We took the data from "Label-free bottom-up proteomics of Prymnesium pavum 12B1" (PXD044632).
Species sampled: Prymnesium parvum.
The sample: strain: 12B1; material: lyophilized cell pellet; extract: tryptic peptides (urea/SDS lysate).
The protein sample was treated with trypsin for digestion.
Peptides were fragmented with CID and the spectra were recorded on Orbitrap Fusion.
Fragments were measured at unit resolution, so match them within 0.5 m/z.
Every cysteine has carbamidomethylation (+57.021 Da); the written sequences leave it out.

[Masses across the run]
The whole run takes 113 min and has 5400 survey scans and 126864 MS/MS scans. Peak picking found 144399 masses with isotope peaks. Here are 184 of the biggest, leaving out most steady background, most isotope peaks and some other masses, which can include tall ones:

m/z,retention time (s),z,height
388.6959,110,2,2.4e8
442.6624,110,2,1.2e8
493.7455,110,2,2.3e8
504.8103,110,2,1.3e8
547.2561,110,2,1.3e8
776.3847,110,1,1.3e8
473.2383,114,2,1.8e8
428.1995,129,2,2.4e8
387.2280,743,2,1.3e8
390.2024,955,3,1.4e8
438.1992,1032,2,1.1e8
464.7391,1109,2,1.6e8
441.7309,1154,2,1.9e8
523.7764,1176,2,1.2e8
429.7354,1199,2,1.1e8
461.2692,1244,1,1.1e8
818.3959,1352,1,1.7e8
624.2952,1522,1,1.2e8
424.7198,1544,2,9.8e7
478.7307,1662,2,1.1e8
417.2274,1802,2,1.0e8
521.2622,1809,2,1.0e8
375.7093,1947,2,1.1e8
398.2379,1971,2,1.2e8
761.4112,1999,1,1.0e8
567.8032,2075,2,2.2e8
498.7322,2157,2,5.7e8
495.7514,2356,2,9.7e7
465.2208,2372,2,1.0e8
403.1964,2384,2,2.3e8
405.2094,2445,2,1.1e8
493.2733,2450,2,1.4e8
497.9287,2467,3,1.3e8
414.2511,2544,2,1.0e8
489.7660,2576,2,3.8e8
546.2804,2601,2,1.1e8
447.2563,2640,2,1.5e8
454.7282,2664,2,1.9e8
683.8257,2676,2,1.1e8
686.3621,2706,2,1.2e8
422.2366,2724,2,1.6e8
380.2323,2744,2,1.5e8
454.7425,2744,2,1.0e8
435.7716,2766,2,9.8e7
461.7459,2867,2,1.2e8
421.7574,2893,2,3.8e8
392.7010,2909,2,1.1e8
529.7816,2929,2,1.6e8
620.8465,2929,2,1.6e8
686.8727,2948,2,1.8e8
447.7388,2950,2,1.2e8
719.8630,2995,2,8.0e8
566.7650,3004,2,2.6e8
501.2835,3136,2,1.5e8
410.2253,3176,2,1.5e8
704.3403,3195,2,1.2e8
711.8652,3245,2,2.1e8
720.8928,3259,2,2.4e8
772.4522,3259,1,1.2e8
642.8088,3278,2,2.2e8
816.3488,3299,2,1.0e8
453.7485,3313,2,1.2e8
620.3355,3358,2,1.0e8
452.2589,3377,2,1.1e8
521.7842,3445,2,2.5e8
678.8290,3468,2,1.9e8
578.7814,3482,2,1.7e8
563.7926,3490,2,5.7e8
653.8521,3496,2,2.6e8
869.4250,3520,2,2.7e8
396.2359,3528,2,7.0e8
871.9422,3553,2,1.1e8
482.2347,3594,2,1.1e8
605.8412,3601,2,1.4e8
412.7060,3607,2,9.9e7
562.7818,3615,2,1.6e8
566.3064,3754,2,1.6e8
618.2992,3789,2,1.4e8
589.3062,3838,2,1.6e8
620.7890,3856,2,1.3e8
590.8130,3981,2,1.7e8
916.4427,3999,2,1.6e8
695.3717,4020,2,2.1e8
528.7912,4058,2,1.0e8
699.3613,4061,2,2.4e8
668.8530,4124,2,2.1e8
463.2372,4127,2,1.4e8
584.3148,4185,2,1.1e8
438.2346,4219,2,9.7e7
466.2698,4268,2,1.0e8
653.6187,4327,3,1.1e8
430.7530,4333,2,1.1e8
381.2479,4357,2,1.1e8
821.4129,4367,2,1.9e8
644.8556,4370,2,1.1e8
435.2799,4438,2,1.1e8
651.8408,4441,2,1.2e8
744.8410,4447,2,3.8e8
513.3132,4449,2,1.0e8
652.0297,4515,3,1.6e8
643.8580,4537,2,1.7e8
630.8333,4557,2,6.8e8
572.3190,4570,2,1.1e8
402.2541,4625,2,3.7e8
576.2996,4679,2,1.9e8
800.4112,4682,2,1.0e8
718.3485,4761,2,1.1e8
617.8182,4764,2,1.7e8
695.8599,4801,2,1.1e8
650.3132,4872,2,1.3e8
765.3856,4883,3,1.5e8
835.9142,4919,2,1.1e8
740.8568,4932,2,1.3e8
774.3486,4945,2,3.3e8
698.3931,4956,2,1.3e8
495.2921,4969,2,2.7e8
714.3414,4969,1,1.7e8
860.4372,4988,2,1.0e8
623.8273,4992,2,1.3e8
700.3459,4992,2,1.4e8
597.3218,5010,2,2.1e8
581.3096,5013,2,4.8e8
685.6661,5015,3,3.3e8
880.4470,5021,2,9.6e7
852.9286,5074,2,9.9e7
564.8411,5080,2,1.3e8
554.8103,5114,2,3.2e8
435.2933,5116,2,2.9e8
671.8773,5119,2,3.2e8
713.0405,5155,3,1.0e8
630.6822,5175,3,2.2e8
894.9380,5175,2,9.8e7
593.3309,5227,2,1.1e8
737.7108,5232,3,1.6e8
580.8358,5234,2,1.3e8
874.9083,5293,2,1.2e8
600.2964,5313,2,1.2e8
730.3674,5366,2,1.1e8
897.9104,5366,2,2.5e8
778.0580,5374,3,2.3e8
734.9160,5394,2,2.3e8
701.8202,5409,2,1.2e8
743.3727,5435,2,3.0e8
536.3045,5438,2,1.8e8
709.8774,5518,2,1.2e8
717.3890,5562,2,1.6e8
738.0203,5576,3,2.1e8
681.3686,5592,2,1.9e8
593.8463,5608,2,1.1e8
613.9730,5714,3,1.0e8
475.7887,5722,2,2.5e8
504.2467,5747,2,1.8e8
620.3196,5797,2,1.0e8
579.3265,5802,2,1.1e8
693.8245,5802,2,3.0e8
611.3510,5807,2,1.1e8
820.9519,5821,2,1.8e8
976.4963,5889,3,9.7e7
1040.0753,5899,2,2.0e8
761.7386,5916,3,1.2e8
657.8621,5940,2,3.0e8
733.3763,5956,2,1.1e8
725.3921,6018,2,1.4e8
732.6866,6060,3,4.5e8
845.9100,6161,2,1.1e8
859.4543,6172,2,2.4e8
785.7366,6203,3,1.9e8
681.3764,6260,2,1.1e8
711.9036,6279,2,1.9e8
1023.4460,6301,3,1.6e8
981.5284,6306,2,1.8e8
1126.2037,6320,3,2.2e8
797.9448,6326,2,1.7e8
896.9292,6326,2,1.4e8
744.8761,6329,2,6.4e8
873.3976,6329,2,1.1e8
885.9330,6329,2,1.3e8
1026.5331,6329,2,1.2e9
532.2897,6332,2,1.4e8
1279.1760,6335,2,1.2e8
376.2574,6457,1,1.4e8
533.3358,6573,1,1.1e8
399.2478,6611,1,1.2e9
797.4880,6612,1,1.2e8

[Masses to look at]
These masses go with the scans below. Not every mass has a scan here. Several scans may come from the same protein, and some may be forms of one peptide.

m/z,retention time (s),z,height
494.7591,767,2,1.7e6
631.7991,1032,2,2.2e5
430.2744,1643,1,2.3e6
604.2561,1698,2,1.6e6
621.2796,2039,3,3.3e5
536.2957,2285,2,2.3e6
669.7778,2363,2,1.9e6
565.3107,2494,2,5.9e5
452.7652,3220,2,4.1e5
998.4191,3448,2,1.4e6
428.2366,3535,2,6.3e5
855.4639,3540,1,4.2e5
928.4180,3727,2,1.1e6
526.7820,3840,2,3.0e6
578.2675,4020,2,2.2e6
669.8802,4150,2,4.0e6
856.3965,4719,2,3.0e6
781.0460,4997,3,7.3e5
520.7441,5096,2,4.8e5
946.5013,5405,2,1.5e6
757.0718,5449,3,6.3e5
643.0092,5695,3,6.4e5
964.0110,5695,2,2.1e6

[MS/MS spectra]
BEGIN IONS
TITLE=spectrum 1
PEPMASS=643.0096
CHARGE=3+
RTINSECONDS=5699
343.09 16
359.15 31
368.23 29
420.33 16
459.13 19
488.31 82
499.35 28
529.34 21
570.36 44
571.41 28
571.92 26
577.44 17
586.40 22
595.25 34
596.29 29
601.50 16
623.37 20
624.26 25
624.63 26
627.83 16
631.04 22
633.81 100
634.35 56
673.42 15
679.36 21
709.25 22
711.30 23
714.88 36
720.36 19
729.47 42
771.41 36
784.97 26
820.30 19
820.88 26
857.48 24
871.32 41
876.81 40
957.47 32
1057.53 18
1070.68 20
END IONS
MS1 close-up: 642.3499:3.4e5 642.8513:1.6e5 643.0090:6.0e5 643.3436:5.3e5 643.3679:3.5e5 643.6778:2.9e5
Peaks accounted for:
ion	m/z
y3 +ALR	359.15
y4 +E	488.31
y5 +I	601.50
y6 +Q	729.47
y7 +Q	857.48
y11^2	586.40
y13^2 +AD	679.36
y14^2 +A	714.88
y15^2 +I	771.41
y17^2 +TV	871.32
b5	499.35
b6 +A	570.36
b11	957.47
b12 +L	1070.68
b15^2 +QQI	720.36
b16^2 +E	784.97
b18^2 +AL	876.81
y11-H2O^2	577.44
b4-H2O	368.23
b7-H2O	623.37
b7-NH3	624.26
y16^2 or b17^2	820.88
Rank 1: NATVIAADSGGLQQIEALR
Reliability: secure, 99%
Could also be: none
From: cGMP-dependent protein kinase (AB1Y20_003056, A0AB34JCB7)

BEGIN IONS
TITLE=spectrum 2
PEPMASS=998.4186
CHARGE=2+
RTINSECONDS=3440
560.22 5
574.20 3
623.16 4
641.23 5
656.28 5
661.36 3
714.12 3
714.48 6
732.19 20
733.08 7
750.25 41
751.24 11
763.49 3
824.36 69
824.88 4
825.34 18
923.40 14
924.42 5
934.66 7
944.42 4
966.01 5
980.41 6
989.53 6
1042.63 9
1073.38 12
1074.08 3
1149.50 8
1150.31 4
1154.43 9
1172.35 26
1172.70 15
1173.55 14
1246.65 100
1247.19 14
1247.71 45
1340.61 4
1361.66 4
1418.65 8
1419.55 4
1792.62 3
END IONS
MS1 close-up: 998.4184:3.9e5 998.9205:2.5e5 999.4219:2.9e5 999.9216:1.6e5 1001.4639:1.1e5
Peaks accounted for:
ion	m/z
y5	656.28
y7 +PA	824.36
y8 +V	923.40
y10 +PE	1149.50
y11 +P	1246.65
y12 +D	1361.66
y13 +G	1418.65
b8	750.25
b10 +PP	944.42
b11 +E	1073.38
b12 +V	1172.35
b14 +PA	1340.61
b17 +CYE	1792.62
b6-H2O	560.22
b8-H2O	732.19
b12-H2O	1154.43
precursor-H2O^2	989.53
b8-H2O 13C	733.08
b8 13C	751.24
y8 13C	924.42
y10 13C	1150.31
y13 13C	1419.55
Rank 1: ASCTGTGDPPEVPACYEGK
Reliability: secure, 99%
Could also be: none
From: Uncharacterized protein (AB1Y20_012784, A0AB34IME5)

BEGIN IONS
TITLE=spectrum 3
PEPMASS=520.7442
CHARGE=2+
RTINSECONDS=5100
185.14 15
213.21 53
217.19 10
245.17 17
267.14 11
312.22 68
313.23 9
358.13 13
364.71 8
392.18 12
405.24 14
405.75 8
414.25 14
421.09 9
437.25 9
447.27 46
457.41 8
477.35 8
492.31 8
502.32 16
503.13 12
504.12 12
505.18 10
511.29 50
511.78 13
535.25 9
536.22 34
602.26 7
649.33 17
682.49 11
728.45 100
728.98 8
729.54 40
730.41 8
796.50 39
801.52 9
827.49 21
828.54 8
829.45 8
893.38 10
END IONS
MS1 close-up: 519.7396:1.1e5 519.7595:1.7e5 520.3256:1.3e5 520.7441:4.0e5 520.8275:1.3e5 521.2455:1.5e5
Peaks accounted for:
ion	m/z
y4	421.09
y5 +D	536.22
y6 +L	649.33
y7 +F	796.50
y8 +P	893.38
y8^2	447.27
b2 +FP	245.17
b3 +F	392.18
b5-H2O	602.26
a2	217.19
precursor-H2O^2	511.29
Rank 1: FPFLDGCGK
Reliability: secure, 99%
Could also be: none
From: Dimethylaniline monooxygenase (AB1Y20_015037, A0AB34JVX5)

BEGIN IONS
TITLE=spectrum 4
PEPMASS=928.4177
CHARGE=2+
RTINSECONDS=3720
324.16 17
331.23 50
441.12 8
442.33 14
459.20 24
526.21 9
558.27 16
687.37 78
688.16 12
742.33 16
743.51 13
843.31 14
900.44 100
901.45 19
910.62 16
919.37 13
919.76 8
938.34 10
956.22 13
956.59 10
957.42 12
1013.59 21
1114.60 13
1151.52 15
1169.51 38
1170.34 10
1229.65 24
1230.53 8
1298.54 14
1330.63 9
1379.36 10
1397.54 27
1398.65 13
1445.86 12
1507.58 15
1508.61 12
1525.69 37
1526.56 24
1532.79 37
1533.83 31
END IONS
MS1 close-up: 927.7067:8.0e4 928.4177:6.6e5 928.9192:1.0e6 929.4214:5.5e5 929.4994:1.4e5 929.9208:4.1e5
Peaks accounted for:
ion	m/z
y3 +PSK	331.23
y4 +Q	459.20
y5 +V	558.27
y6 +E	687.37
y8 +NV	900.44
y9 +I	1013.59
y10 +T	1114.60
y11 +D	1229.65
y12 +T	1330.63
y13 +D	1445.86
y14 +S	1532.79
b2 +YC	324.16
b4 +SD	526.21
b6 +TD	742.33
b7 +T	843.31
b10 +INV	1169.51
b11 +E	1298.54
b12 +V	1397.54
b13 +Q	1525.69
b8-H2O	938.34
b10-H2O	1151.52
b13-H2O	1507.58
precursor-H2O^2	919.37
y8 13C	901.45
b10 13C	1170.34
y11 13C	1230.53
b12 13C	1398.65
b13 13C	1526.56
y14 13C	1533.83
Rank 1: YCSDTDTINVEVQPSK
Reliability: secure, 99%
Could also be: none
From: Uncharacterized protein (AB1Y20_012784, A0AB34IME5)

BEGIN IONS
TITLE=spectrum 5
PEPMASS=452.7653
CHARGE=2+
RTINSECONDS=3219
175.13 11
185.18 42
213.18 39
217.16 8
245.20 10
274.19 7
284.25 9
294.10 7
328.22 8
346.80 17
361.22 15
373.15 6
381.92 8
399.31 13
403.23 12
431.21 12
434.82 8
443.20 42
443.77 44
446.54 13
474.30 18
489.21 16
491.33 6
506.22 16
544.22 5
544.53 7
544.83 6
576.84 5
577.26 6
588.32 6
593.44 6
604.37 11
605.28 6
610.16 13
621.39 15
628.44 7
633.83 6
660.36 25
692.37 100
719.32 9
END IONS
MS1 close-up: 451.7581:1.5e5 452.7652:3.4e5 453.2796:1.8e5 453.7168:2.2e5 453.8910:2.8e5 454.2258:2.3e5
Peaks accounted for:
ion	m/z
y1 +R	175.13
y2 +V	274.19
y3 +S	361.22
y4 +L	474.30
y5 +M[Oxidation]	621.39
y6 +A	692.37
y6^2	346.80
b2 +VL	213.18
b3 +A	284.25
b4 +M[Oxidation]	431.21
b5 +L	544.22
y5-NH3	604.37
a2	185.18
y7^2 or a4	403.23
precursor-H2O^2	443.77
Rank 1: VLAM[Oxidation]LSVR
Reliability: secure, 99%
Could also be: none
From: Dimethylaniline monooxygenase (AB1Y20_015037, A0AB34JVX5)

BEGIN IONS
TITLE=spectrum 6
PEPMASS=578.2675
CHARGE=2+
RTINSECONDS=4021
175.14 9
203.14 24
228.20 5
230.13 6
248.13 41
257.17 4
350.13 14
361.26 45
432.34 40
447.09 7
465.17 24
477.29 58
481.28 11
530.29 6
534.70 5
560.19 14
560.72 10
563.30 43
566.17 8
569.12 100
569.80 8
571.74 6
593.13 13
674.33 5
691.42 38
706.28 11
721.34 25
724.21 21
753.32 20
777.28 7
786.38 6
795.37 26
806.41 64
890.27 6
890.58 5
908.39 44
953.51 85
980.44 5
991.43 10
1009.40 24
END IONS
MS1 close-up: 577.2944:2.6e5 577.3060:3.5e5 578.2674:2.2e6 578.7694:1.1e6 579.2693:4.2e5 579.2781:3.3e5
Peaks accounted for:
ion	m/z
y2 +TK	248.13
y3 +L	361.26
y4 +A	432.34
y5 +M	563.30
y6 +Q	691.42
y7 +D	806.41
y8 +F	953.51
y8^2	477.29
y9^2 +D	534.70
b2 +SD	203.14
b3 +F	350.13
b4 +D	465.17
b5 +Q	593.13
b6 +M	724.21
b7 +A	795.37
b8 +L	908.39
b9 +T	1009.40
y2-H2O	230.13
y6-NH3	674.33
b4-H2O	447.09
b6-H2O	706.28
b7-H2O	777.28
b8-H2O	890.27
b9-H2O	991.43
a2	175.14
precursor-H2O^2	569.12
Rank 1: SDFDQMALTK
Reliability: secure, 99%
Could also be: none
From: cGMP-dependent protein kinase (AB1Y20_003056, A0AB34JCB7)

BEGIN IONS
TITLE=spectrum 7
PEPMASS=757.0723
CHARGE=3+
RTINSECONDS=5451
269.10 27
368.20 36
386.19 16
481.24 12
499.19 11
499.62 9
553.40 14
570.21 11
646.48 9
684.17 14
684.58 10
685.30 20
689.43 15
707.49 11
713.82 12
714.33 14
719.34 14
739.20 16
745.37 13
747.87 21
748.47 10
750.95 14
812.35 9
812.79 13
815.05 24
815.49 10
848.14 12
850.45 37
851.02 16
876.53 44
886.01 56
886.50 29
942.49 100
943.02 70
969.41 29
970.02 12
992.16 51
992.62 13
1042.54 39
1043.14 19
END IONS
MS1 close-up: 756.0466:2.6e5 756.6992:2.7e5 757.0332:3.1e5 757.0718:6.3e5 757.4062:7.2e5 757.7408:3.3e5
Against scan 1, this peptide measures about 342.19 Da heavier. Shared peaks include scan 1's b5 and b6. Shifted by that mass, divided by the ion's charge: scan 1's y13^2 to 850.45 (y16^2 here), y14^2 to 886.01 (y17^2 here), y15^2 to 942.49 (y18^2 here), y17^2 to 1042.54 (y20^2 here).
Peaks accounted for:
ion	m/z
y12^2	685.30
y13^2 +G	714.33
y15^2 +DS	815.05
y16^2 +A	850.45
y17^2 +A	886.01
y18^2 +I	942.49
y19^2 +V	992.16
y20^2 +T	1042.54
y21^3 +A	719.34
b4	386.19
b5 +I	499.19
b6 +A	570.21
b3-H2O	269.10
b4-H2O	368.20
b5-H2O	481.24
Rank 1: NATVIAADSGGLQQIEALRVDK
Reliability: probable, 90%
Could also be: none
From: cGMP-dependent protein kinase (AB1Y20_003056, A0AB34JCB7)

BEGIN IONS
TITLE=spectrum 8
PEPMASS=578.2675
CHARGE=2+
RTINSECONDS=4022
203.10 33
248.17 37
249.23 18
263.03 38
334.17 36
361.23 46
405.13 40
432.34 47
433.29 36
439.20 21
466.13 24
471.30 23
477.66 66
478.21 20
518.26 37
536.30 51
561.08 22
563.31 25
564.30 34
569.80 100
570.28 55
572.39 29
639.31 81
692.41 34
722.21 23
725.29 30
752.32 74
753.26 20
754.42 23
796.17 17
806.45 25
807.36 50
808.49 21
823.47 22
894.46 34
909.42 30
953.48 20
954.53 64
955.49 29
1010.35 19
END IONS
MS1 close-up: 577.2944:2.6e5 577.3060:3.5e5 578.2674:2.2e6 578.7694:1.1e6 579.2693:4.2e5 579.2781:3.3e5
Same precursor as scan 6 and at about the same time. Recurring here: scan 6's b2, y2, y3, y4, y5, y7 and y8.
Peaks accounted for:
ion	m/z
y2 +TK	248.17
y3 +L	361.23
y4 +A	432.34
y5 +M	563.31
y7 +DQ	806.45
y8 +F	953.48
b2 +SD	203.10
Rank 1: SDFDQMALTK
Reliability: secure, 99%
Could also be: none
From: cGMP-dependent protein kinase (AB1Y20_003056, A0AB34JCB7)

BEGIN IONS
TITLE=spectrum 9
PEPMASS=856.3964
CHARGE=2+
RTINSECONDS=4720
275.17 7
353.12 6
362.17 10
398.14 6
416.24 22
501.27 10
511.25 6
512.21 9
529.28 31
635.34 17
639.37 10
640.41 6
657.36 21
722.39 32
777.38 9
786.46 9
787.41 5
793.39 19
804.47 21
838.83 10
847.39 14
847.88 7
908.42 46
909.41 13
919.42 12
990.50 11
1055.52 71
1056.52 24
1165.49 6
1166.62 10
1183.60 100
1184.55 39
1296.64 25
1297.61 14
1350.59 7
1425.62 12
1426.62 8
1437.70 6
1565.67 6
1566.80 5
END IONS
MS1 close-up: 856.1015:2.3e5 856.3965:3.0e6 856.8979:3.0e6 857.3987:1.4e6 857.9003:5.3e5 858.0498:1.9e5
Peaks accounted for:
ion	m/z
y3 +GAK	275.17
y4 +S	362.17
y6 +CL	635.34
y7 +S	722.39
y8 +A	793.39
y9 +D	908.42
y10 +F	1055.52
y11 +Q	1183.60
y12 +I	1296.64
y13 +E	1425.62
y14^2 +Q	777.38
b4	416.24
b5 +I	529.28
b6 +Q	657.36
b7 +F	804.47
b8 +D	919.42
b9 +A	990.50
b12 +SCL	1350.59
b13 +S	1437.70
b15 +GA	1565.67
y11-H2O	1165.49
y11-NH3	1166.62
b4-H2O	398.14
b5-H2O	511.25
b5-NH3	512.21
b6-H2O	639.37
b7-H2O	786.46
a5	501.27
precursor-H2O^2	847.39
y9 13C	909.41
y10 13C	1056.52
y11 13C	1184.55
y12 13C	1297.61
y13 13C	1426.62
b15 13C	1566.80
Rank 1: TGQEIQFDASCLSGAK
Reliability: secure, 99%
Could also be: none
From: Uncharacterized protein (AB1Y20_012784, A0AB34IME5)

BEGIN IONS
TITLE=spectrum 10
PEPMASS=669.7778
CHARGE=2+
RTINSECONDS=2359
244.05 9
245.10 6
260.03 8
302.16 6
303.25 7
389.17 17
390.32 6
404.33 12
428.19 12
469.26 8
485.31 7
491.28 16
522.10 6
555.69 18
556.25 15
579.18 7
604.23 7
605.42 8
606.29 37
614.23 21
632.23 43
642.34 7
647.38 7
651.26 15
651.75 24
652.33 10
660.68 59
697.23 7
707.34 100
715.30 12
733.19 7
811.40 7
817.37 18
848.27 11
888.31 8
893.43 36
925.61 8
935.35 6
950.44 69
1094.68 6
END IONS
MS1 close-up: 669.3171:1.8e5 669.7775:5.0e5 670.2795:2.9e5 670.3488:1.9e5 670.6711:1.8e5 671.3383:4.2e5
Peaks accounted for:
ion	m/z
y3 +GAR	303.25
y4 +T	404.33
y5 +S	491.28
y6 +D	606.29
y7 +T	707.34
y8 +W	893.43
y9 +G	950.44
b3 +SGD	260.03
b4 +E	389.17
b6 +GW	632.23
b7 +T	733.19
b8 +D	848.27
b9 +S	935.35
b5-H2O	428.19
b6-H2O	614.23
b7-H2O	715.30
a6	604.23
precursor-H2O^2	660.68
b4 13C	390.32
Rank 1: SGDEGWTDSTGAR
Reliability: secure, 99%
Could also be: none
From: Dimethylaniline monooxygenase (AB1Y20_015037, A0AB34JVX5)

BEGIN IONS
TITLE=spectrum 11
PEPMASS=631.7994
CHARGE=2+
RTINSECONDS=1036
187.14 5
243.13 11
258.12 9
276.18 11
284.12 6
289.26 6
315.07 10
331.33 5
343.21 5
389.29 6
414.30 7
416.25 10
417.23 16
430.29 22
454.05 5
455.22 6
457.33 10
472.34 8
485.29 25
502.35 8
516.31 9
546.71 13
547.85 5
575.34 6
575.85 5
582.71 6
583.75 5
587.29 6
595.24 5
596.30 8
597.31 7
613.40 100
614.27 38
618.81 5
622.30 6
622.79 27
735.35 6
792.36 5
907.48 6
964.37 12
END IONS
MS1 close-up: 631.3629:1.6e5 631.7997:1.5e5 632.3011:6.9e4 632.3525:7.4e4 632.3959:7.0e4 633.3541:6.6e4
Peaks accounted for:
ion	m/z
y3 +VGR	331.33
y7	735.35
y8 +G	792.36
y9 +D	907.48
y10 +G	964.37
y11^2 +Q	546.71
y4-H2O	414.30
a7	587.29
precursor-H2O^2	622.79
Rank 1: VAQGDGSSETVGR
Reliability: secure, 99%
Could also be: none
From: Uncharacterized protein (AB1Y20_007919, A0AB34IV86)

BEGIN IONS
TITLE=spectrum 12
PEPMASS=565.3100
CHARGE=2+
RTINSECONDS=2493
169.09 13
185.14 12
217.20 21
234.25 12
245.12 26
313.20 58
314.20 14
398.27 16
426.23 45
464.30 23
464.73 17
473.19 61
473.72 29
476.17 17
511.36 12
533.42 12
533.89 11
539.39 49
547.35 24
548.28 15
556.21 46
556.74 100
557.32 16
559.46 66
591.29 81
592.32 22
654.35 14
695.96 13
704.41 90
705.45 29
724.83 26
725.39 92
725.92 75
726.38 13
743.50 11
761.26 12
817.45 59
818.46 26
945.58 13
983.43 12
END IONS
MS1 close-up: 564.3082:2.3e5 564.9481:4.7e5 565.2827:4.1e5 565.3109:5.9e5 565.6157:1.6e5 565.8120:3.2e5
Peaks accounted for:
ion	m/z
y2 +SK	234.25
y4 +NQ	476.17
y5 +D	591.29
y6 +L	704.41
y7 +I	817.45
y8 +Q	945.58
y8^2	473.19
b2 +IA	185.14
b3 +Q	313.20
b4 +I	426.23
b5 +L	539.39
b6 +D	654.35
b9 +NQS	983.43
y2-NH3	217.20
y8-H2O^2	464.30
a4	398.27
a5	511.36
precursor-H2O^2	556.74
y5 13C	592.32
y6 13C	705.45
y7 13C	818.46
Rank 1: IAQILDNQSK
Reliability: secure, 99%
Could also be: none
From: Uncharacterized protein (AB1Y20_000658, A0AB34K9Q3)

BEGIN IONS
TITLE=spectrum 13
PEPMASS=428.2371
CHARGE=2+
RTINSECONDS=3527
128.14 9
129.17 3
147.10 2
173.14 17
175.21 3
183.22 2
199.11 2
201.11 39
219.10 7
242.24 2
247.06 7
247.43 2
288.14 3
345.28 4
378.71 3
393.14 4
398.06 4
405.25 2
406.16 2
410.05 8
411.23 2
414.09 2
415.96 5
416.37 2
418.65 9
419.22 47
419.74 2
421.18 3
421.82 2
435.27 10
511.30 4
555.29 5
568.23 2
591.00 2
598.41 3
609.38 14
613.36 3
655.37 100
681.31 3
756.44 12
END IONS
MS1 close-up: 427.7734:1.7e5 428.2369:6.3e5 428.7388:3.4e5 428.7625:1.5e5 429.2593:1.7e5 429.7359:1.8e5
Peaks accounted for:
ion	m/z
y1 +R	175.21
y2 +I	288.14
y3 +F	435.27
y4 +Y	598.41
y5 +G	655.37
y6 +T	756.44
y6^2	378.71
b2 +VT	201.11
b4 +GY	421.18
b5 +F	568.23
b6 +I	681.31
a2	173.14
precursor-H2O^2	419.22
Rank 1: VTGYFIR
Reliability: secure, 99%
Could also be: none
From: Dimethylaniline monooxygenase (AB1Y20_015037, A0AB34JVX5)

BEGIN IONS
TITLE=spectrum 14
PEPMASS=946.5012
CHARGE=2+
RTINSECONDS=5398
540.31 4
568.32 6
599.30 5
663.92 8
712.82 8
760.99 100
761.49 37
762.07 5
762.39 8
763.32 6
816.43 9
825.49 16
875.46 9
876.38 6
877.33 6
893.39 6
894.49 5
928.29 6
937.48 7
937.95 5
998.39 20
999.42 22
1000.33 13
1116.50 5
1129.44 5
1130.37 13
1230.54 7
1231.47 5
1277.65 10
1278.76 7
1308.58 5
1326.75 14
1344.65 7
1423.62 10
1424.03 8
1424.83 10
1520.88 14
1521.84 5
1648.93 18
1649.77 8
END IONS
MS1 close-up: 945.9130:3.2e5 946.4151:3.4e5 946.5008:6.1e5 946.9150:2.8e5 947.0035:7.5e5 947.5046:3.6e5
Peaks accounted for:
ion	m/z
y5	599.30
y7 +PE	825.49
y9 +YK	1116.50
y11 +PL	1326.75
y11^2	663.92
y12 +P	1423.62
y12^2	712.82
y13 +P	1520.88
y13^2	760.99
b14	1648.93
y11-H2O	1308.58
precursor-H2O^2	937.48
y13 13C	1521.84
Rank 1: [Acetyl]-AEEPPPLYKPELIEPK
Reliability: secure, 99%
Could also be: none
From: HIG1 domain-containing protein (AB1Y20_001218, A0AB34KAZ7)

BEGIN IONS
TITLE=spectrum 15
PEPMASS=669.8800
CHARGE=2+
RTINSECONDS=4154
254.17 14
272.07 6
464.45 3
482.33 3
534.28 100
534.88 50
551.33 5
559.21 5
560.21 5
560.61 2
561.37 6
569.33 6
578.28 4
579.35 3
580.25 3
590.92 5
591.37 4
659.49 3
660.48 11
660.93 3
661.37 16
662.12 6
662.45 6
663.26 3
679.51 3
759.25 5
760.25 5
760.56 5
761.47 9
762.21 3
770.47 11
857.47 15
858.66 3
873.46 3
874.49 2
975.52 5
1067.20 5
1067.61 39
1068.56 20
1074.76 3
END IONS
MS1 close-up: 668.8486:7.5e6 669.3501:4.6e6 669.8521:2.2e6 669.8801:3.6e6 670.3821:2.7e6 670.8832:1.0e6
Peaks accounted for:
ion	m/z
y7	770.47
y8 +S	857.47
y10 +PI	1067.61
y10^2	534.28
y11^2 +I	590.92
b3 +ASI	272.07
b5 +PI	482.33
b6 +S	569.33
b3-H2O	254.17
b6-H2O	551.33
precursor-H2O^2	660.93
y8 13C	858.66
y10 13C	1068.56
Rank 1: ASIPISPVAEQVK
Reliability: probable, 90%
Could also be: none
From: Uncharacterized protein (AB1Y20_012784, A0AB34IME5)

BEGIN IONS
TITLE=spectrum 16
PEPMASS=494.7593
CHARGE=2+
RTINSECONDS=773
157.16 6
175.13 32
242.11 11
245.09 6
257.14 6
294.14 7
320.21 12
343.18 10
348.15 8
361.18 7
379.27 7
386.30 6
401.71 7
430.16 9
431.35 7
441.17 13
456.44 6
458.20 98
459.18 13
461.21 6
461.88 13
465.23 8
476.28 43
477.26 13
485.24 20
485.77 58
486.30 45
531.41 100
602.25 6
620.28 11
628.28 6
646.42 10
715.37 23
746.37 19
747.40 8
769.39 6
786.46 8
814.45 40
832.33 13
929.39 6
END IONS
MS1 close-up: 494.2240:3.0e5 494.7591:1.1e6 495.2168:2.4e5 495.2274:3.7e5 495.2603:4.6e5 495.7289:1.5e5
Peaks accounted for:
ion	m/z
y1 +R	175.13
y5	531.41
y6 +D	646.42
y8 +GE	832.33
b3 +RGE	343.18
b4 +D	458.20
b6 +GS	602.25
b7 +I	715.37
b8 +V	814.45
y1-H2O	157.16
y4-H2O	456.44
y6-H2O	628.28
y7-H2O^2	379.27
b4-NH3	441.17
a8	786.46
precursor-H2O^2	485.77
b4 13C	459.18
Rank 1: RGEDGSIVR
Reliability: probable, 95%
Could also be: none
From: HIG1 domain-containing protein (AB1Y20_001218, A0AB34KAZ7)

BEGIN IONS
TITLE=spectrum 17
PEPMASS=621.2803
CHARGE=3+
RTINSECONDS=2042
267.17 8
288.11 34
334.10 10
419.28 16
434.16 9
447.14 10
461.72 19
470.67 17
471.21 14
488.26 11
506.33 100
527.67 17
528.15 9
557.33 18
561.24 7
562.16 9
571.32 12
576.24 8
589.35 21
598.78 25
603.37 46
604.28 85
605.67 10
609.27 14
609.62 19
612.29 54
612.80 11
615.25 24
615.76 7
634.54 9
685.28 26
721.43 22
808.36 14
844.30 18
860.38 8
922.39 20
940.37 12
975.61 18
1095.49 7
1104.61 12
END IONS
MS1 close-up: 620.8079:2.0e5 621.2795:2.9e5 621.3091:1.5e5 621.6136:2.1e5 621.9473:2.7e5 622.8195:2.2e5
Peaks accounted for:
ion	m/z
y2 +LR	288.11
y3 +M	419.28
y6 +SNT	721.43
y7 +S	808.36
y8 +N	922.39
y11^2 +PSA	589.35
b6	685.28
b9 +PSA	940.37
b9^2	470.67
b10^2 +N	527.67
b11^2 +S	571.32
b16^2	844.30
y9-H2O^2	488.26
b11-H2O^2	562.16
b12-H2O^2	605.67
y8^2 or b9-H2O^2	461.72
Rank 1: SEHTTEPSANSSNTMLR
Reliability: secure, 99%
Could also be: none
From: cGMP-dependent protein kinase (AB1Y20_003056, A0AB34JCB7)

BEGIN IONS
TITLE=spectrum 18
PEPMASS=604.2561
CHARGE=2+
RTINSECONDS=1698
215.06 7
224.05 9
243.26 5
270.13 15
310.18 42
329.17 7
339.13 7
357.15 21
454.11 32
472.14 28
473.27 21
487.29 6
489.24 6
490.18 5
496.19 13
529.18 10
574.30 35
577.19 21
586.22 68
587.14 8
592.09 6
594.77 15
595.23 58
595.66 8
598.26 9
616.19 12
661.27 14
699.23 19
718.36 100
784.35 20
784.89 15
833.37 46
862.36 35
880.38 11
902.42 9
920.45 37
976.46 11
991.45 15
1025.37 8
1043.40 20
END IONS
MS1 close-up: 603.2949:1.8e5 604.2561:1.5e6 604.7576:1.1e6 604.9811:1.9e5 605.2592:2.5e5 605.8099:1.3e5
Peaks accounted for:
ion	m/z
y2 +YK	310.18
y3 +Y	473.27
y4 +T	574.30
y5 +S	661.27
y6 +G	718.36
y7 +D	833.37
y8 +S	920.45
y9 +A	991.45
y9^2	496.19
b5	490.18
y8-H2O	902.42
y9-H2O^2	487.29
b3-H2O	270.13
b4-H2O	357.15
b5-H2O	472.14
b6-H2O	529.18
b7-H2O	616.19
b9-H2O	880.38
b10-H2O	1043.40
precursor-H2O^2	595.23
Rank 1: ESASDGSTYYK
Reliability: secure, 99%
Could also be: none
From: Dimethylaniline monooxygenase (AB1Y20_015037, A0AB34JVX5)

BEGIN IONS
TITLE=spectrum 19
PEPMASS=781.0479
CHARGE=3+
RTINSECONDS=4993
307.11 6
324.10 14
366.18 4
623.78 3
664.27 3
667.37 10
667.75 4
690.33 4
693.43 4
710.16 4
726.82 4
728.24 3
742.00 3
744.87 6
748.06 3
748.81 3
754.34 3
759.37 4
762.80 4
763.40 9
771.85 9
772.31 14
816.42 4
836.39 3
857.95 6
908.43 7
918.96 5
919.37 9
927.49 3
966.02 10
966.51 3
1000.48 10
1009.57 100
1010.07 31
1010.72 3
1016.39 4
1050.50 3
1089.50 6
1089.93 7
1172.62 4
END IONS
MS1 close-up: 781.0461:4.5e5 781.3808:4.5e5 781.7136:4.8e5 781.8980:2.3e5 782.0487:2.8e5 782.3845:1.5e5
Compared with scan 4, this peptide measures about 485.30 Da heavier. Shared peaks include scan 4's b2. Moved by the same mass: scan 4's y3 to 816.42 (y7 here), y6 to 1172.62 (y10 here).
Peaks accounted for:
ion	m/z
y7	816.42
y10 +EVQ	1172.62
y12^2 +NV	693.43
y15^2 +DTI	857.95
y16^2 +T	908.43
y17^2 +D	966.02
y18^2 +S	1009.57
b2 +YC	324.10
b13^2	763.40
b16^2 +PSK	919.37
y8-NH3	927.49
y18-H2O^2	1000.48
y18-H2O^3	667.37
b12-H2O^2	690.33
b13-H2O^2	754.34
Rank 1: YCSDTDTINVEVQPSKFPLK
Reliability: secure, 99%
Could also be: none
From: Uncharacterized protein (AB1Y20_012784, A0AB34IME5)

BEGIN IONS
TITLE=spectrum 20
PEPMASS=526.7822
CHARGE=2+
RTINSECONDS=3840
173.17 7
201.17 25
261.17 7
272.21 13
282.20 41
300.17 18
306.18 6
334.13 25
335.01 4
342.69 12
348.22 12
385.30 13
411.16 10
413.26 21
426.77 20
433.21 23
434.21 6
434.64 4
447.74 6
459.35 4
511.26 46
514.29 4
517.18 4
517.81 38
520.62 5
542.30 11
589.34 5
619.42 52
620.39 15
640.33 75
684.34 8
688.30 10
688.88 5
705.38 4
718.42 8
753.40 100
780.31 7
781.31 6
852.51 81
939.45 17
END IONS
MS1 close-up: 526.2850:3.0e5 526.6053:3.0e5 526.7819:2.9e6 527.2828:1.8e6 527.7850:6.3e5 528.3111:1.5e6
Peaks accounted for:
ion	m/z
y3 +GGK	261.17
y4 +S	348.22
y5 +Y	511.26
y6 +E	640.33
y7 +L	753.40
y8 +V	852.51
y8^2	426.77
y9 +S	939.45
b2 +LS	201.17
b3 +V	300.17
b4 +L	413.26
b5 +E	542.30
b6 +Y	705.38
b3-H2O	282.20
a2	173.17
a3	272.21
a4	385.30
a5	514.29
precursor-H2O^2	517.81
Rank 1: LSVLEYSGGK
Reliability: secure, 99%
Could also be: none
From: Uncharacterized protein (AB1Y20_012784, A0AB34IME5)

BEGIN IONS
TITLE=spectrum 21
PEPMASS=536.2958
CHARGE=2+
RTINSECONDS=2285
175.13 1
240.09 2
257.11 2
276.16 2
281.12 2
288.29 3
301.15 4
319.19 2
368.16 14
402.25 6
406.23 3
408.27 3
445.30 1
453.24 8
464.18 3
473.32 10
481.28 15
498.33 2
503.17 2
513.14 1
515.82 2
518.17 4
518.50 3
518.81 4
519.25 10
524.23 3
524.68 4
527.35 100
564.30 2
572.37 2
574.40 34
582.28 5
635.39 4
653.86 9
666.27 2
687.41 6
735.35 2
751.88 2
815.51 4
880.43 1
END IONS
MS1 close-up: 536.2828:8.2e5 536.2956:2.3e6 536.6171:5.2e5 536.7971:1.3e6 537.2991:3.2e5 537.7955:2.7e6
Peaks accounted for:
ion	m/z
y1 +R	175.13
y2 +L	288.29
y3 +N	402.25
y4 +A	473.32
y5 +T	574.40
y6 +I	687.41
y7 +Q	815.51
y7^2	408.27
b4	498.33
b2-NH3	240.09
b3-NH3	368.16
b4-NH3	481.28
b5-NH3	582.28
precursor-H2O^2	527.35
Rank 1: QQQITANLR
Reliability: secure, 99%
Could also be: none
From: cGMP-dependent protein kinase (AB1Y20_003056, A0AB34JCB7)

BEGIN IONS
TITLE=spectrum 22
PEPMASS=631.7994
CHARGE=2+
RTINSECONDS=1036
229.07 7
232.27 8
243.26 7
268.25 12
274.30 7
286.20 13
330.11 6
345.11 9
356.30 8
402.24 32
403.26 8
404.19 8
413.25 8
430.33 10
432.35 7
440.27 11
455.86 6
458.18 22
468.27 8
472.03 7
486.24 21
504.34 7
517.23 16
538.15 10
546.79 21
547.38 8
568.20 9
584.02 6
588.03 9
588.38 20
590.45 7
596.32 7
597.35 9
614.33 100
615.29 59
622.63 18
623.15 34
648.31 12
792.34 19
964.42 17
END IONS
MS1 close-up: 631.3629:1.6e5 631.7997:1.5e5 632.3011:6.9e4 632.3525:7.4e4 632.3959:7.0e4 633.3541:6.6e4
Same precursor as scan 11 and at about the same time. Recurring here: scan 11's y8, y10 and y11^2.
Peaks accounted for:
ion	m/z
y2 +GR	232.27
y4 +TV	432.35
y6 +SE	648.31
y8 +GS	792.34
y10 +GD	964.42
y11^2 +Q	546.79
b4	356.30
b7-H2O	597.35
precursor-H2O^2	623.15
Rank 1: VAQGDGSSETVGR
Reliability: secure, 99%
Could also be: none
From: Uncharacterized protein (AB1Y20_007919, A0AB34IV86)

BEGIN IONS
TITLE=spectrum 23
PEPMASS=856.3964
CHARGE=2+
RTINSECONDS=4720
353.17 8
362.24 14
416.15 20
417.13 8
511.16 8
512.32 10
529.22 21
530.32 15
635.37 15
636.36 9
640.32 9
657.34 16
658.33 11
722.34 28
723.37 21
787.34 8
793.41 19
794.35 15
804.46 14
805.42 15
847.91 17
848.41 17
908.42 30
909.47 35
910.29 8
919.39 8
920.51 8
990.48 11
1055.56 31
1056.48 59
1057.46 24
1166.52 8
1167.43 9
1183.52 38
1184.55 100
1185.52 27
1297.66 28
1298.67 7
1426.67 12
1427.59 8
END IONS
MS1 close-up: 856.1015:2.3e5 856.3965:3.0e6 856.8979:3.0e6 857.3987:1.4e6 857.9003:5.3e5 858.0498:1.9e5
The same precursor as scan 9 and at about the same time. Recurring here: that scan's b9, y4, y6, y7, y8, y9, y10 and y11.
Peaks accounted for:
ion	m/z
y4	362.24
y6 +CL	635.37
y7 +S	722.34
y8 +A	793.41
y9 +D	908.42
y10 +F	1055.56
y11 +Q	1183.52
b4	416.15
b5 +I	529.22
b6 +Q	657.34
b7 +F	804.46
b8 +D	919.39
b9 +A	990.48
y11-NH3	1166.52
b5-H2O	511.16
b5-NH3	512.32
b6-NH3	640.32
b7-NH3	787.34
b4 13C	417.13
Rank 1: TGQEIQFDASCLSGAK
Reliability: secure, 99%
Could also be: none
From: Uncharacterized protein (AB1Y20_012784, A0AB34IME5)

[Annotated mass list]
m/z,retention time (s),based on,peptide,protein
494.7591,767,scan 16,RGEDGSIVR,HIG1 domain-containing protein (A0AB34KAZ7)
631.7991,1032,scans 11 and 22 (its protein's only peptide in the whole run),VAQGDGSSETVGR,Uncharacterized protein (A0AB34IV86) (rests on one peptide)
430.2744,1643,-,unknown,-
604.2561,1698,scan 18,ESASDGSTYYK,Dimethylaniline monooxygenase (A0AB34JVX5)
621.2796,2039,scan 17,SEHTTEPSANSSNTMLR,cGMP-dependent protein kinase (A0AB34JCB7)
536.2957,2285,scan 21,QQQITANLR,cGMP-dependent protein kinase (A0AB34JCB7)
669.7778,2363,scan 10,SGDEGWTDSTGAR,Dimethylaniline monooxygenase (A0AB34JVX5)
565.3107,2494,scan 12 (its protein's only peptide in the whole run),IAQILDNQSK,Uncharacterized protein (A0AB34K9Q3) (rests on one peptide)
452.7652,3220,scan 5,VLAM[Oxidation]LSVR,Dimethylaniline monooxygenase (A0AB34JVX5)
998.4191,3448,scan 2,ASCTGTGDPPEVPACYEGK,Uncharacterized protein (A0AB34IME5)
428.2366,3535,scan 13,VTGYFIR,Dimethylaniline monooxygenase (A0AB34JVX5)
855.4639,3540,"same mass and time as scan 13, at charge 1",VTGYFIR,Dimethylaniline monooxygenase (A0AB34JVX5)
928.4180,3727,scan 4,YCSDTDTINVEVQPSK,Uncharacterized protein (A0AB34IME5)
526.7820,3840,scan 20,LSVLEYSGGK,Uncharacterized protein (A0AB34IME5)
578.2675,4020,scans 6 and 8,SDFDQMALTK,cGMP-dependent protein kinase (A0AB34JCB7)
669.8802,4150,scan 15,ASIPISPVAEQVK,Uncharacterized protein (A0AB34IME5)
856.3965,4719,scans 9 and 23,TGQEIQFDASCLSGAK,Uncharacterized protein (A0AB34IME5)
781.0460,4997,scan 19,YCSDTDTINVEVQPSKFPLK,Uncharacterized protein (A0AB34IME5)
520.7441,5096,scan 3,FPFLDGCGK,Dimethylaniline monooxygenase (A0AB34JVX5)
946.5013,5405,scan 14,[Acetyl]-AEEPPPLYKPELIEPK,HIG1 domain-containing protein (A0AB34KAZ7)
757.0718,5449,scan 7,NATVIAADSGGLQQIEALRVDK,cGMP-dependent protein kinase (A0AB34JCB7)
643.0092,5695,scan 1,NATVIAADSGGLQQIEALR,cGMP-dependent protein kinase (A0AB34JCB7)
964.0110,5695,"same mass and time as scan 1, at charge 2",NATVIAADSGGLQQIEALR,cGMP-dependent protein kinase (A0AB34JCB7)

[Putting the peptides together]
- Scans 1, 6, 7, 8, 17 and 21: 5 peptides of cGMP-dependent protein kinase (AB1Y20_003056, A0AB34JCB7). These scans cover residues 27-43, 199-207, 294-315 and 450-459 of its 680 residues.
- Scans 2, 4, 9, 15, 19, 20 and 23: 6 peptides of Uncharacterized protein (AB1Y20_012784, A0AB34IME5). These scans cover residues 22-63, 86-101 and 106-125 of its 135 residues.
- Scans 3, 5, 10, 13 and 18: 5 peptides of Dimethylaniline monooxygenase (AB1Y20_015037, A0AB34JVX5). These scans cover residues 126-136, 273-279, 384-405 and 580-587 of its 596 residues.
- Scans 14 and 16: 2 peptides of HIG1 domain-containing protein (AB1Y20_001218, A0AB34KAZ7). These scans cover residues 2-17 and 88-96 of its 97 residues.